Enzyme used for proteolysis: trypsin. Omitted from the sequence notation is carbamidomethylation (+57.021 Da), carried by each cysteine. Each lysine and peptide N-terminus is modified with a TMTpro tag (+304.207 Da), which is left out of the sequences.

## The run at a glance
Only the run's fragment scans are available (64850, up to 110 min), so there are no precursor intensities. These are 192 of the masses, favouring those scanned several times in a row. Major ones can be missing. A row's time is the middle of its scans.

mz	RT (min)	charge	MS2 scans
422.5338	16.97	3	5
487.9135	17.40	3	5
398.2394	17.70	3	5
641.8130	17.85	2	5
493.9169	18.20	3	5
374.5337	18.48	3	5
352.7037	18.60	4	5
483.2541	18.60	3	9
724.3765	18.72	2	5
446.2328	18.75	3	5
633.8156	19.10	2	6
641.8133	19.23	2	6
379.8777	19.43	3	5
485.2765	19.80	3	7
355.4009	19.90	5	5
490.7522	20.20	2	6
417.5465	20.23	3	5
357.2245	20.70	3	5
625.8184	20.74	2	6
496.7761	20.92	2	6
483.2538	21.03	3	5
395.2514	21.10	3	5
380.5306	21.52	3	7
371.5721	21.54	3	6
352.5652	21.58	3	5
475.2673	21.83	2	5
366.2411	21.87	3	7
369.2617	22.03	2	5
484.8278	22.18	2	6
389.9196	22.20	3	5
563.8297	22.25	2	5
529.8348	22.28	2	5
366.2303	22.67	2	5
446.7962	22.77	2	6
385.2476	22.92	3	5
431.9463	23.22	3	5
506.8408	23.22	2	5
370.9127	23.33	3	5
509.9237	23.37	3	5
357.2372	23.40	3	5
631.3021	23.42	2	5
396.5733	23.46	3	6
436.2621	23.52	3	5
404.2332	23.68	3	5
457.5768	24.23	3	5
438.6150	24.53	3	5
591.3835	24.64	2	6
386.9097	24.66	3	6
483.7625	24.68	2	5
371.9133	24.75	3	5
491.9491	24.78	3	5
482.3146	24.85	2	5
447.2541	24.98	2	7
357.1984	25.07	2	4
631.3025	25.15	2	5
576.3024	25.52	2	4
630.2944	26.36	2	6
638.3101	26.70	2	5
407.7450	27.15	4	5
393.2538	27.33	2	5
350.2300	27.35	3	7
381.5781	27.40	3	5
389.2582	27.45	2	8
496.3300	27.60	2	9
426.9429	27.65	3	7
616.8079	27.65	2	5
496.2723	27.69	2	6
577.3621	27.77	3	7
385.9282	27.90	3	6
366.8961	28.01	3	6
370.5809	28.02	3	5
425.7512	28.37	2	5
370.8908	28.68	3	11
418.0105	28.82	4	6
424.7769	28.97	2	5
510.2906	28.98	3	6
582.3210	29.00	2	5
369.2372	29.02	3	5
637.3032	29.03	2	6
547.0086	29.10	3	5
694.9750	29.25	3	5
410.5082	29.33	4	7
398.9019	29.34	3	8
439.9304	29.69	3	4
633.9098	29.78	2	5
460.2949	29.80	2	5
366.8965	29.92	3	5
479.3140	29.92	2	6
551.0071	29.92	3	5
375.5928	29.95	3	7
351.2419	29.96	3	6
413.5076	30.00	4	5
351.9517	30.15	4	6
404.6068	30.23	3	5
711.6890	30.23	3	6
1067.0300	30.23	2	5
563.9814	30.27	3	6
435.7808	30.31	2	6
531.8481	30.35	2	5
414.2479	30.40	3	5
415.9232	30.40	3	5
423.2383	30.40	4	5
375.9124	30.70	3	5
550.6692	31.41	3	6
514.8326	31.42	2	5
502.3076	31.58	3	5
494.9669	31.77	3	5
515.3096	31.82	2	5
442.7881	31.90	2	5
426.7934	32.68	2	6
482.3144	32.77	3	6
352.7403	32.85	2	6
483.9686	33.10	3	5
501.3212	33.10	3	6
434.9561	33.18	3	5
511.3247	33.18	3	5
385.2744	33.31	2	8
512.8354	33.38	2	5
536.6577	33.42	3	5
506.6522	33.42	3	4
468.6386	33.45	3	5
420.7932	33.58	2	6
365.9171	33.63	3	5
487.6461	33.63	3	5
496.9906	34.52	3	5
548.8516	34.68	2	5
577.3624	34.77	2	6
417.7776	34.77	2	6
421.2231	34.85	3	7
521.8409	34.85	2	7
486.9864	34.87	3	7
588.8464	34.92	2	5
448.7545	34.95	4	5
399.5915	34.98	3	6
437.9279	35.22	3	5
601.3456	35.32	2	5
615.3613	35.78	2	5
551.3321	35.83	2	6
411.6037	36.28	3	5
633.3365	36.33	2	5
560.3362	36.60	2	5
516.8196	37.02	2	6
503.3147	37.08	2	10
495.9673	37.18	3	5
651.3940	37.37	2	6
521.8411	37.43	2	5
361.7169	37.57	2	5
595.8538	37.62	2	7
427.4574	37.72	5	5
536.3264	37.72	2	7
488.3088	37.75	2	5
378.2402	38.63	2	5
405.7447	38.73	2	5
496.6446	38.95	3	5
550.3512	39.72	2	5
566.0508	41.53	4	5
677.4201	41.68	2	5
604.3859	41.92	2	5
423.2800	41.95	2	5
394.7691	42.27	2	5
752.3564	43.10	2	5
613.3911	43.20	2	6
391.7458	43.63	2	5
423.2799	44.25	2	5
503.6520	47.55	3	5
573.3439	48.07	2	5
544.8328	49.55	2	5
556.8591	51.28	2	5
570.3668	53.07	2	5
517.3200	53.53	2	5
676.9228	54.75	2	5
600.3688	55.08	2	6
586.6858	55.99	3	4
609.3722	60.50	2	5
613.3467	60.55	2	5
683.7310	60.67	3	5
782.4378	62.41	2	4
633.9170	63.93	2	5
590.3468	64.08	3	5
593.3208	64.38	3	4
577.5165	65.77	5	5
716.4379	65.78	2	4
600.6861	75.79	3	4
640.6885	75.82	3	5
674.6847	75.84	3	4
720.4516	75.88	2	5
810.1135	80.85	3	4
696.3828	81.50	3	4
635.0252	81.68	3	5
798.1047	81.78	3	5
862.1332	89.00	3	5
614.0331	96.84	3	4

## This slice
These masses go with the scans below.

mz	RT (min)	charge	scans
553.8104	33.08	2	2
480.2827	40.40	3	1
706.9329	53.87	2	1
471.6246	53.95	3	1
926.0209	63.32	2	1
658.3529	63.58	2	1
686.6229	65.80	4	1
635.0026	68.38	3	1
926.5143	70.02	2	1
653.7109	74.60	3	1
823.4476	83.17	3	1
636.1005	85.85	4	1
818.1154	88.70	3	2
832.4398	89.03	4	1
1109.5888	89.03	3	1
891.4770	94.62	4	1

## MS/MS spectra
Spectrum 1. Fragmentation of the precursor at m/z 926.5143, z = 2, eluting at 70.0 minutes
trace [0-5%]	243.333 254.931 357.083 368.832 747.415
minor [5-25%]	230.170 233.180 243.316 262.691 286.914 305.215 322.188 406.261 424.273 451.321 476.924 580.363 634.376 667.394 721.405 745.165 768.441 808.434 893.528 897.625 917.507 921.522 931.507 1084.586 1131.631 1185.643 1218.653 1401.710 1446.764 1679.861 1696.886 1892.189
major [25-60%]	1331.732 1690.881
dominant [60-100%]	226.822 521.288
Best candidate: TN(+0.98)LSSLYTSEK
Est. probability: 0.99
Next best: -
Peak assignments: 451.32: y(1)+; 580.36: y(2)+; 667.39: y(3)+; 768.44: y(4)+; 931.51: y(5)+; 1131.63: y(7)+; 1218.65: y(8)+; 1331.73: y(9)+; 1446.76: y(10)+; 406.26: b(1)+; 521.29: b(2)+; 634.38: b(3)+; 721.41: b(4)+; 808.43: b(5)+; 921.52: b(6)+; 1084.59: b(7)+; 1185.64: b(8)+; 1401.71: b(10)+; 893.53: a(6)+; 917.51: p-H2O++; 305.22: intact tag

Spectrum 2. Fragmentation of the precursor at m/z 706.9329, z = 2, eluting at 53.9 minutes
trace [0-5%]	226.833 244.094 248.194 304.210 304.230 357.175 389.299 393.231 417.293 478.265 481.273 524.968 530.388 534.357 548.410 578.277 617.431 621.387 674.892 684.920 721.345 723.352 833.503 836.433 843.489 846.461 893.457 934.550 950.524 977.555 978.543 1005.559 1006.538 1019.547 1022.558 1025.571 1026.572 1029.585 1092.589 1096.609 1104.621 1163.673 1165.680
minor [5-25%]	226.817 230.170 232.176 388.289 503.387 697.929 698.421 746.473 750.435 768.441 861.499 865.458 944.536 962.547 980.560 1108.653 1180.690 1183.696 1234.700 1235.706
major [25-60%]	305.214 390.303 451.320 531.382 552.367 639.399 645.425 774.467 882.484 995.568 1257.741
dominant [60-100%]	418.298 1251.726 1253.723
Best candidate: LINESTK
Est. probability: 0.99
Next best: -
Peak assignments: 451.32: y(1)+; 552.37: y(2)+; 639.40: y(3)+; 768.44: y(4)+; 882.48: y(5)+; 995.57: y(6)+; 418.30: b(1)+; 531.38: b(2)+; 645.43: b(3)+; 774.47: b(4)+; 861.50: b(5)+; 962.55: b(6)+; 534.36: y(2)-H2O+; 621.39: y(3)-H2O+; 750.44: y(4)-H2O+; 865.46: y(5)-NH3+; 977.56: y(6)-H2O+; 978.54: y(6)-NH3+; 843.49: b(5)-H2O+; 944.54: b(6)-H2O+; 390.30: a(1)+; 503.39: a(2)+; 617.43: a(3)+; 746.47: a(4)+; 833.50: a(5)+; 934.55: a(6)+; 697.93: p-H2O++; 698.42: p-NH3++; 244.09: internal NE; 357.18: internal INE; 305.21: intact tag

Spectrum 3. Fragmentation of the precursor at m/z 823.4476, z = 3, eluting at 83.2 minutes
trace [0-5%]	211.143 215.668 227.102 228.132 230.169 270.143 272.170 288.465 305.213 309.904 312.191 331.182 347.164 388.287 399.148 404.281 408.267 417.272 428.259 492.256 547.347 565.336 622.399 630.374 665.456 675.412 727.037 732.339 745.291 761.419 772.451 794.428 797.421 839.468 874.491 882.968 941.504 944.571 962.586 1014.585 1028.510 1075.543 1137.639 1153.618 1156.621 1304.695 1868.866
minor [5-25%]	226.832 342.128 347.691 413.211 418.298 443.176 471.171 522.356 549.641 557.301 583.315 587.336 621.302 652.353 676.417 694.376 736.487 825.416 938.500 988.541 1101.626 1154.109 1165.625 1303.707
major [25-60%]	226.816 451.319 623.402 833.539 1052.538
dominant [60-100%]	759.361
Best candidate: IM(+15.99)EMLNIPEDEPITAK
Est. probability: 0.99
Next best: -
Peak assignments: 451.32: y(1)+; 522.36: y(2)+; 623.40: y(3)+; 736.49: y(4)+; 833.54: y(5)+; 417.27: y(5)++; 962.59: y(6)+; 1303.71: y(9)+; 652.35: y(9)++; 418.30: b(1)+; 565.34: b(2)+; 694.38: b(3)+; 825.42: b(4)+; 938.50: b(5)+; 1052.54: b(6)+; 1165.63: b(7)+; 408.27: y(5)-H2O++; 944.57: y(6)-H2O+; 630.37: b(3)-CH4SO+; 761.42: b(4)-CH4SO+; 988.54: b(6)-CH4SO+; 1101.63: b(7)-CH4SO+; 797.42: a(4)+; 211.14: internal IP; 227.10: internal PE; 228.13: internal LN; 312.19: internal PIT; 342.13: internal PED; 471.17: internal PEDE; 305.21: intact tag

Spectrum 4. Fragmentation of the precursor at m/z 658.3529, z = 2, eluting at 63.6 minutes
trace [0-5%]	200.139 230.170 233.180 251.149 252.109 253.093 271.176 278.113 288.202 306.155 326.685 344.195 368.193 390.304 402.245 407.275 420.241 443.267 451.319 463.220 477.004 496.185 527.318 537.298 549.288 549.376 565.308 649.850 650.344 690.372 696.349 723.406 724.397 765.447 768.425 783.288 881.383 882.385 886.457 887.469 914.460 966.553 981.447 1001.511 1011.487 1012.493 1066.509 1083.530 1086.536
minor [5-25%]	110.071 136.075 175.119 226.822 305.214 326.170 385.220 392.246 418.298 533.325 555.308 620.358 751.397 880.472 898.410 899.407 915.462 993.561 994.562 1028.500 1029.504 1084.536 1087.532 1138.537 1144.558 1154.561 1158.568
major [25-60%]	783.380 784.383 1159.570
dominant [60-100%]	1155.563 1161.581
Best candidate: IDSMYNLR
Est. probability: 0.99
Next best: -
Peak assignments: 175.12: y(1)+; 288.20: y(2)+; 402.25: y(3)+; 565.31: y(4)+; 696.35: y(5)+; 783.38: y(6)+; 898.41: y(7)+; 418.30: b(1)+; 533.33: b(2)+; 620.36: b(3)+; 751.40: b(4)+; 914.46: b(5)+; 1028.50: b(6)+; 271.18: y(2)-NH3+; 385.22: y(3)-NH3+; 881.38: y(7)-NH3+; 390.30: a(1)+; 723.41: a(4)+; 496.19: internal SMYN; 136.08: Imm-Y; 305.21: intact tag

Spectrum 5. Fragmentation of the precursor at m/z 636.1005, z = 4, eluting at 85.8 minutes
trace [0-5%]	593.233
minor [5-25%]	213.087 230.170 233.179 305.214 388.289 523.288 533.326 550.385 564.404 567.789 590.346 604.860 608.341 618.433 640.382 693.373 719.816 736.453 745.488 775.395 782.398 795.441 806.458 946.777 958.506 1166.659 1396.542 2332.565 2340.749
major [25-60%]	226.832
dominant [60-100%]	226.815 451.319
Best candidate: no reliable match

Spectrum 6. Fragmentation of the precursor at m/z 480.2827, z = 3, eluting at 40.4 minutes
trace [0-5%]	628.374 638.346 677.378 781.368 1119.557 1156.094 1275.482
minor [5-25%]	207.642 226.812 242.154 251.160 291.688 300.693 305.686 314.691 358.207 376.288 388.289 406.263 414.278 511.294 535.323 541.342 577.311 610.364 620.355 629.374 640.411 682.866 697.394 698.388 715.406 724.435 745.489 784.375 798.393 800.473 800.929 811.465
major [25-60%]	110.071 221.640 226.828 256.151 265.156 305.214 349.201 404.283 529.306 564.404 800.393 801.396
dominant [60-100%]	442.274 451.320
Best candidate: HSVSCLK
Est. probability: 0.99
Next best: -
Peak assignments: 451.32: y(1)+; 564.40: y(2)+; 724.44: y(3)+; 811.47: y(4)+; 442.27: b(1)+; 221.64: b(1)++; 529.31: b(2)+; 265.16: b(2)++; 628.37: b(3)+; 314.69: b(3)++; 715.41: b(4)+; 358.21: b(4)++; 511.29: b(2)-H2O+; 256.15: b(2)-H2O++; 610.36: b(3)-H2O+; 305.69: b(3)-H2O++; 697.39: b(4)-H2O+; 349.20: b(4)-H2O++; 414.28: a(1)+; 110.07: Imm-H; 305.21: intact tag

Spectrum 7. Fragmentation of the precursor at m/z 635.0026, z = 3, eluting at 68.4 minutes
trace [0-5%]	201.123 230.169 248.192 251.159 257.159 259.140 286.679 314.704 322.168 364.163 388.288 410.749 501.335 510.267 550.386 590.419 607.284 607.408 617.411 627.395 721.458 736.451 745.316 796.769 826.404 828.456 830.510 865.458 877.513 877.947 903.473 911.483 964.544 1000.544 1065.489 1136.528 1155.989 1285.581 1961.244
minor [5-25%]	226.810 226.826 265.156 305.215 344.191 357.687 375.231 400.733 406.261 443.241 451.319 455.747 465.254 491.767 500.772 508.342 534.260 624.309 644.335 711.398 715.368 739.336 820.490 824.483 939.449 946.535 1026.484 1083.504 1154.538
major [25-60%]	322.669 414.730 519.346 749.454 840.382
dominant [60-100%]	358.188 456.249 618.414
Best candidate: TIVMAGSVTDNFSTR
Est. probability: 0.99
Next best: -
Peak assignments: 510.27: y(4)+; 624.31: y(5)+; 739.34: y(6)+; 840.38: y(7)+; 939.45: y(8)+; 1026.48: y(9)+; 1083.50: y(10)+; 1154.54: y(11)+; 1285.58: y(12)+; 406.26: b(1)+; 519.35: b(2)+; 618.41: b(3)+; 749.45: b(4)+; 820.49: b(5)+; 877.51: b(6)+; 964.54: b(7)+; 259.14: y(2)-NH3+; 607.28: y(5)-NH3+; 1065.49: y(10)-H2O+; 1136.53: y(11)-H2O+; 501.34: b(2)-H2O+; 946.54: b(7)-H2O+; 590.42: a(3)+; 721.46: a(4)+; 305.22: intact tag

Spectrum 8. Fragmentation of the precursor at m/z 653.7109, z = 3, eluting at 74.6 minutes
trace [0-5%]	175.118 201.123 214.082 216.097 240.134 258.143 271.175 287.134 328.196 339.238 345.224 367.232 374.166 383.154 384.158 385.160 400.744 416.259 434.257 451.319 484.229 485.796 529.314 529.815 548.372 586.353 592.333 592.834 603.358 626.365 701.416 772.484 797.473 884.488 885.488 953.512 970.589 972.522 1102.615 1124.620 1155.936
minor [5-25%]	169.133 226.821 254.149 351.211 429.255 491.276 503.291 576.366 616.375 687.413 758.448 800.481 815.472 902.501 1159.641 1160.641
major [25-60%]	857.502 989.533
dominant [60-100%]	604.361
Best candidate: EGIPVGISSGAAISAGLR
Est. probability: 0.99
Next best: -
Peak assignments: 175.12: y(1)+; 345.22: y(3)+; 416.26: y(4)+; 503.29: y(5)+; 616.38: y(6)+; 687.41: y(7)+; 758.45: y(8)+; 815.47: y(9)+; 902.50: y(10)+; 989.53: y(11)+; 1102.62: y(12)+; 1159.64: y(13)+; 434.26: b(1)+; 491.28: b(2)+; 604.36: b(3)+; 701.42: b(4)+; 800.48: b(5)+; 857.50: b(6)+; 970.59: b(7)+; 271.18: y(2)-NH3+; 328.20: y(3)-NH3+; 884.49: y(10)-H2O+; 586.35: b(3)-H2O+; 576.37: a(3)+; 772.48: a(5)+; 201.12: internal IS; 216.10: internal SGA; 240.13: internal GIS-H2O; 254.15: internal PVG; 258.14: internal GIS; 287.13: internal SGAA; 367.23: internal GIPV; 885.49: y(10)-H2O+ isotope; 1160.64: y(13)+ isotope

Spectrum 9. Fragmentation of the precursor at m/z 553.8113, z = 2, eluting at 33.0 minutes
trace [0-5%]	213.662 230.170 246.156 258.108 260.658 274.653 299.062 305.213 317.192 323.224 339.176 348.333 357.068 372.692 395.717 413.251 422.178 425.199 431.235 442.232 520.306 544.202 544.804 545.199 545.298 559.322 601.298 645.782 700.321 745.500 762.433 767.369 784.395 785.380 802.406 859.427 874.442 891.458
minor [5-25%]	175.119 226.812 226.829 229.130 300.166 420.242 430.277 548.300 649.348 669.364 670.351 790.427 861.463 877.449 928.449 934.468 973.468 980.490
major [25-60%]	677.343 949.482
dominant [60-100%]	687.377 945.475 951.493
Best candidate: DQELAAR
Est. probability: 0.75
Next best: DQEIAAR, 0.20
The sequence fits with Ile and with Leu.
Peak assignments (top candidate): 175.12: y(1)+; 246.16: y(2)+; 317.19: y(3)+; 430.28: y(4)+; 559.32: y(5)+; 687.38: y(6)+; 420.24: b(1)+; 548.30: b(2)+; 677.34: b(3)+; 790.43: b(4)+; 861.46: b(5)+; 229.13: y(2)-NH3+; 300.17: y(3)-NH3+; 413.25: y(4)-NH3+; 669.36: y(6)-H2O+; 670.35: y(6)-NH3+; 520.31: a(2)+; 649.35: a(3)+; 762.43: a(4)+; 544.80: p-H2O++; 545.30: p-NH3++; 258.11: internal QE; 442.23: internal QELA; 305.21: intact tag

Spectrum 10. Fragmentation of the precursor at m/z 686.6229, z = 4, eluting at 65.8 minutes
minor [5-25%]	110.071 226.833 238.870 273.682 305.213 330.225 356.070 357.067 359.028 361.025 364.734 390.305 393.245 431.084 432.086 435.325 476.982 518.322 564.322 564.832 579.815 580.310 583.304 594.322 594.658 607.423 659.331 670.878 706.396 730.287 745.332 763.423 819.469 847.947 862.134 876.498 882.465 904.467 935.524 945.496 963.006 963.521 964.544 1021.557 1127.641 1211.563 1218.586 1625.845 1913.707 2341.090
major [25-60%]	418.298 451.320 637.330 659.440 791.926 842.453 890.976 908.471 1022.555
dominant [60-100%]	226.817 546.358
Best candidate: IQLCGSPTGNANVYEIDRK
Est. probability: 0.99
Next best: -
Peak assignments: 451.32: y(1)+; 607.42: y(2)+; 1127.64: y(6)+; 564.32: y(6)++; 670.88: y(8)++; 706.40: y(9)++; 763.42: y(10)++; 791.93: y(11)++; 842.45: y(12)++; 890.98: y(13)++; 594.32: y(13)+++; 963.01: y(15)++; 418.30: b(1)+; 546.36: b(2)+; 659.44: b(3)+; 819.47: b(4)+; 876.50: b(5)+; 963.52: b(6)+; 882.47: y(13)-NH3++; 390.31: a(1)+; 935.52: a(6)+; 305.21: intact tag; 594.66: y(13)+++ isotope

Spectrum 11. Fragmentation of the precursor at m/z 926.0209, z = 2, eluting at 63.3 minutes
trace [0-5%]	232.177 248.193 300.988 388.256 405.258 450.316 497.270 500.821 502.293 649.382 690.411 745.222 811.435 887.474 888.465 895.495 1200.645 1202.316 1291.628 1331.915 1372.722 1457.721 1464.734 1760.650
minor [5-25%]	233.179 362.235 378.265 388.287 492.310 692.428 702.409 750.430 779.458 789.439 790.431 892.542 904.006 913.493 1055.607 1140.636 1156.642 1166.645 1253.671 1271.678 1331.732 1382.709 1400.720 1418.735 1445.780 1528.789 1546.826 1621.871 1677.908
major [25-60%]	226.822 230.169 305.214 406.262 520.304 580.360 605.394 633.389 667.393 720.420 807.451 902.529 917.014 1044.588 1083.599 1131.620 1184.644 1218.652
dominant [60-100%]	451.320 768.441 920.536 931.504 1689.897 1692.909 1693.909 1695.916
Relative to scan 1, the neutral mass is about 0.99 Da lighter. Shared peaks include scan 1's y(1)+, y(2)+, y(3)+, y(4)+, y(5)+, y(7)+, y(8)+ and y(9)+. Shifted by that mass: that scan's b(2)+ to 520.30, b(3)+ to 633.39, b(4)+ to 720.42, b(5)+ to 807.45, b(6)+ to 920.54.
Best candidate: TNLSSLYTSEK
Est. probability: 0.99
Next best: -
Peak assignments: 451.32: y(1)+; 580.36: y(2)+; 667.39: y(3)+; 768.44: y(4)+; 931.50: y(5)+; 1044.59: y(6)+; 1131.62: y(7)+; 1218.65: y(8)+; 1331.73: y(9)+; 1445.78: y(10)+; 406.26: b(1)+; 520.30: b(2)+; 633.39: b(3)+; 720.42: b(4)+; 807.45: b(5)+; 920.54: b(6)+; 1083.60: b(7)+; 1184.64: b(8)+; 1271.68: b(9)+; 1400.72: b(10)+; 649.38: y(3)-H2O+; 750.43: y(4)-H2O+; 913.49: y(5)-H2O+; 1200.65: y(8)-H2O+; 502.29: b(2)-H2O+; 702.41: b(4)-H2O+; 789.44: b(5)-H2O+; 790.43: b(5)-NH3+; 902.53: b(6)-H2O+; 1166.65: b(8)-H2O+; 1253.67: b(9)-H2O+; 1382.71: b(10)-H2O+; 378.27: a(1)+; 492.31: a(2)+; 605.39: a(3)+; 692.43: a(4)+; 779.46: a(5)+; 892.54: a(6)+; 1055.61: a(7)+; 1372.72: a(10)+; 917.01: p-H2O++; 305.21: intact tag

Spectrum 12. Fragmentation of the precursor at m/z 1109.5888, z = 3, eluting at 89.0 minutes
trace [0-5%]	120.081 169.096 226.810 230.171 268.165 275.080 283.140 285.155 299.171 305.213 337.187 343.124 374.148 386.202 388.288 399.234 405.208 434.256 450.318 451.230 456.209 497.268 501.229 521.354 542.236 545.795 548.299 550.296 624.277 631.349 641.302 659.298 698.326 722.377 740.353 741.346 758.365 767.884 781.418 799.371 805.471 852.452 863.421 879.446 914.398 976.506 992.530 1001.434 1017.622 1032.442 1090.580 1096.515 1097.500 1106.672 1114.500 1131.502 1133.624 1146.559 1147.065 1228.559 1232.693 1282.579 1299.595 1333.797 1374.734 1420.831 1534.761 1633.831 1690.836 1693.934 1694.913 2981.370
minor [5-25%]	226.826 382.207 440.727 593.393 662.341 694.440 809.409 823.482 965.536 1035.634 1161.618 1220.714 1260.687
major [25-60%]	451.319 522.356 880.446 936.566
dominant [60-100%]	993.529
Best candidate: ENNFALPAVNCVGTDSINAVLETAAK
Est. probability: 0.99
Next best: -
Peak assignments: 451.32: y(1)+; 522.36: y(2)+; 593.39: y(3)+; 694.44: y(4)+; 823.48: y(5)+; 936.57: y(6)+; 1035.63: y(7)+; 1106.67: y(8)+; 1220.71: y(9)+; 1333.80: y(10)+; 1420.83: y(11)+; 1693.93: y(14)+; 434.26: b(1)+; 548.30: b(2)+; 662.34: b(3)+; 809.41: b(4)+; 880.45: b(5)+; 993.53: b(6)+; 1090.58: b(7)+; 1161.62: b(8)+; 1260.69: b(9)+; 1374.73: b(10)+; 1534.76: b(11)+; 1633.83: b(12)+; 1690.84: b(13)+; 805.47: y(5)-H2O+; 1017.62: y(7)-H2O+; 863.42: b(5)-NH3+; 976.51: b(6)-NH3+; 781.42: a(4)+; 852.45: a(5)+; 965.54: a(6)+; 1133.62: a(8)+; 1232.69: a(9)+; 169.10: internal PA; 268.17: internal PAV; 275.08: internal NC; 285.16: internal AVN; 299.17: internal INA; 374.15: internal VNC; 382.21: internal PAVN; 386.20: internal SINA; 542.24: internal PAVNC; 641.30: internal PAVNCV; 120.08: Imm-F; 305.21: intact tag

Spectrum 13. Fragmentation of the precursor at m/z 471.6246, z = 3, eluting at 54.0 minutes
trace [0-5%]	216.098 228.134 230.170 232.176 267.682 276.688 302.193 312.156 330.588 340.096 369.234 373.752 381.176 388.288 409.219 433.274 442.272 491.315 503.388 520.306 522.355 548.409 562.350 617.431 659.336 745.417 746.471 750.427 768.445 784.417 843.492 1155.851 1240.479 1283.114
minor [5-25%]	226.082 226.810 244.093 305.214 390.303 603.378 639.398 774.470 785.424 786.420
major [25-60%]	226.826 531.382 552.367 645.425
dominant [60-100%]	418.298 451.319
The same neutral mass as scan 2, in a different charge state and at about the same time. Shared peaks include that scan's b(1)+, b(2)+, b(3)+, b(4)+, y(1)+, y(2)+, y(3)+ and y(4)+.
Best candidate: LINESTK
Est. probability: 0.98
Next best: -
Peak assignments: 451.32: y(1)+; 552.37: y(2)+; 276.69: y(2)++; 639.40: y(3)+; 768.45: y(4)+; 418.30: b(1)+; 531.38: b(2)+; 645.43: b(3)+; 774.47: b(4)+; 267.68: y(2)-H2O++; 750.43: y(4)-H2O+; 843.49: b(5)-H2O+; 390.30: a(1)+; 503.39: a(2)+; 617.43: a(3)+; 746.47: a(4)+; 216.10: internal NE-CO; 226.08: internal NE-H2O; 228.13: internal IN; 244.09: internal NE; 305.21: intact tag

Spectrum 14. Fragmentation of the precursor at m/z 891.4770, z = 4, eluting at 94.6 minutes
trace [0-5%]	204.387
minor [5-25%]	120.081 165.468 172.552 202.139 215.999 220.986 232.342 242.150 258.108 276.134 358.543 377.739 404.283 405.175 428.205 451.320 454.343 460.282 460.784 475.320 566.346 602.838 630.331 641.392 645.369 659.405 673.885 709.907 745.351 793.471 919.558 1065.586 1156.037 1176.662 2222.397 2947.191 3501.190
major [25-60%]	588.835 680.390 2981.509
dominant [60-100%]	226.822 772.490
Best candidate: VAPSIFQELGAEVIQLGDDPNGTNINDK
Est. probability: 0.90
Next best: -
Peak assignments: 451.32: y(1)+; 566.35: y(2)+; 680.39: y(3)+; 793.47: y(4)+; 1065.59: y(7)+; 404.28: b(1)+; 475.32: b(2)+; 659.41: b(4)+; 772.49: b(5)+; 919.56: b(6)+; 1176.66: b(8)+; 630.33: y(9)-NH3++; 641.39: b(4)-H2O+; 242.15: internal IQ; 258.11: internal QE; 276.13: internal FQ; 405.18: internal FQE; 120.08: Imm-F

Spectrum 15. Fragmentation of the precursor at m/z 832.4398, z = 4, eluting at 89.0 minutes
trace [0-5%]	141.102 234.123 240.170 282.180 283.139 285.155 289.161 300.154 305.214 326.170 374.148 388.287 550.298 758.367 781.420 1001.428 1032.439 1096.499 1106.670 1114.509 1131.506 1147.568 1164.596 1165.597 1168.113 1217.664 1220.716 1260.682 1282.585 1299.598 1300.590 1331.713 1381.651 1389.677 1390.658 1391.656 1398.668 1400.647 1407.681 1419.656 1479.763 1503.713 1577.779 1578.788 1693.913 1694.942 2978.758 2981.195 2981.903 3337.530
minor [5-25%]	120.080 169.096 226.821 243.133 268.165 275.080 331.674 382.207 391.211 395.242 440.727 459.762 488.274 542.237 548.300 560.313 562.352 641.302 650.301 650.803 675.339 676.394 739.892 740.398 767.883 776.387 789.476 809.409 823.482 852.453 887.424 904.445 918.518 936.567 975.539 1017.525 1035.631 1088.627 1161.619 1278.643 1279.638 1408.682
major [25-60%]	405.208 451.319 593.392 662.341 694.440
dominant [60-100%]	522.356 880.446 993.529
The same neutral mass as scan 12, in a different charge state and at about the same time. Shared peaks include scan 12's y(3)+, y(4)+, y(5)+, y(6)+, y(7)+, y(8)+, y(9)+ and y(14)+.
Best candidate: ENNFALPAVNCVGTDSINAVLETAAK
Est. probability: 0.99
Next best: -
Peak assignments: 451.32: y(1)+; 522.36: y(2)+; 593.39: y(3)+; 694.44: y(4)+; 823.48: y(5)+; 936.57: y(6)+; 1035.63: y(7)+; 1106.67: y(8)+; 1220.72: y(9)+; 1693.91: y(14)+; 548.30: b(2)+; 662.34: b(3)+; 809.41: b(4)+; 880.45: b(5)+; 993.53: b(6)+; 1161.62: b(8)+; 1260.68: b(9)+; 852.45: a(5)+; 141.10: internal PA-CO; 169.10: internal PA; 243.13: internal LE; 268.17: internal PAV; 275.08: internal NC; 282.18: internal ALP; 285.16: internal AVN; 374.15: internal VNC; 382.21: internal PAVN; 542.24: internal PAVNC; 641.30: internal PAVNCV; 120.08: Imm-F; 305.21: intact tag
Likely interfering peptide: SGLNLEGLENFIQTDASINR (3+, m/z 832.44): 289.16: y(2)+; 560.31: y(5)+; 562.35: b(3)+; 675.34: y(6)+; 676.39: b(4)+; 776.39: y(7)+; 789.48: b(5)+; 904.45: y(8)+; 918.52: b(6)+; 975.54: b(7)+; 1017.53: y(9)+; 1088.63: b(8)+; 1164.60: y(10)+; 1217.66: b(9)+; 1278.64: y(11)+; 1331.71: b(10)+; 1407.68: y(12)+; 1577.78: y(14)+

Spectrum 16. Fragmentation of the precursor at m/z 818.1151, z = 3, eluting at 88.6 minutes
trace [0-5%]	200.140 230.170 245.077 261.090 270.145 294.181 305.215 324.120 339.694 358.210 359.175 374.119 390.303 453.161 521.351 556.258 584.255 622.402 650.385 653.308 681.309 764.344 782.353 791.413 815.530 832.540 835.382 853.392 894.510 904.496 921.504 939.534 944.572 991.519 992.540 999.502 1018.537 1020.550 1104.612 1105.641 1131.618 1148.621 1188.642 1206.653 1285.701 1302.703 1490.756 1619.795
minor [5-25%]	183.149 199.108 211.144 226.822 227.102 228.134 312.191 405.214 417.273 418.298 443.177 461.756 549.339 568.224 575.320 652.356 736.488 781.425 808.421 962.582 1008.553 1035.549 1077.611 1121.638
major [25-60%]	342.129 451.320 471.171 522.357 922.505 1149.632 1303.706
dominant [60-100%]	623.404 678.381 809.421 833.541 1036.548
Compared with scan 3, this peptide measures about 16.00 Da lighter. Recurring here: scan 3's y(2)+, y(3)+, y(4)+, y(5)+, y(5)++, y(6)+, y(9)+ and y(9)++. Shifted by that mass: scan 3's b(2)+ to 549.34, b(3)+ to 678.38, b(4)+ to 809.42, b(5)+ to 922.51, b(6)+ to 1036.55.
Best candidate: IMEMLNIPEDEPITAK
Est. probability: 0.99
Next best: -
Peak assignments: 451.32: y(1)+; 522.36: y(2)+; 623.40: y(3)+; 736.49: y(4)+; 833.54: y(5)+; 417.27: y(5)++; 962.58: y(6)+; 1077.61: y(7)+; 1206.65: y(8)+; 1303.71: y(9)+; 652.36: y(9)++; 418.30: b(1)+; 549.34: b(2)+; 678.38: b(3)+; 809.42: b(4)+; 922.51: b(5)+; 1036.55: b(6)+; 1149.63: b(7)+; 1490.76: b(10)+; 1619.80: b(11)+; 815.53: y(5)-H2O+; 944.57: y(6)-H2O+; 1188.64: y(8)-H2O+; 1285.70: y(9)-H2O+; 791.41: b(4)-H2O+; 904.50: b(5)-H2O+; 1018.54: b(6)-H2O+; 1131.62: b(7)-H2O+; 390.30: a(1)+; 650.39: a(3)+; 781.43: a(4)+; 894.51: a(5)+; 1008.55: a(6)+; 1121.64: a(7)+; 183.15: internal IP-CO; 199.11: internal PE-CO; 200.14: internal LN-CO; 211.14: internal IP; 227.10: internal PE; 228.13: internal LN; 245.08: internal ED; 261.09: internal ME; 294.18: internal PIT-H2O; 312.19: internal PIT; 324.12: internal PED-H2O; 342.13: internal PED; 359.18: internal MLN; 374.12: internal EDE; 471.17: internal PEDE; 568.22: internal PEDEP; 681.31: internal PEDEPI; 305.22: intact tag

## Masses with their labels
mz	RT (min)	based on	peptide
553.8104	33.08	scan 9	DQELAAR (I or L uncertain)
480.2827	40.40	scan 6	HSVSCLK
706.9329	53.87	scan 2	LINESTK
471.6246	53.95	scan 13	LINESTK
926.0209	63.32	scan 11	TNLSSLYTSEK
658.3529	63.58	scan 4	IDSMYNLR
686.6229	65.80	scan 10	IQLCGSPTGNANVYEIDRK
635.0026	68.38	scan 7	TIVMAGSVTDNFSTR
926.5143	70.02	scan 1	TN(+0.98)LSSLYTSEK
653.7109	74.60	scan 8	EGIPVGISSGAAISAGLR
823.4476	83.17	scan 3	IM(+15.99)EMLNIPEDEPITAK
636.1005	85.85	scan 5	not assigned
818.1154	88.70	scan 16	IMEMLNIPEDEPITAK
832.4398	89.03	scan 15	ENNFALPAVNCVGTDSINAVLETAAK
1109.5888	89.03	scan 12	ENNFALPAVNCVGTDSINAVLETAAK
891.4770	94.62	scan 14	VAPSIFQELGAEVIQLGDDPNGTNINDK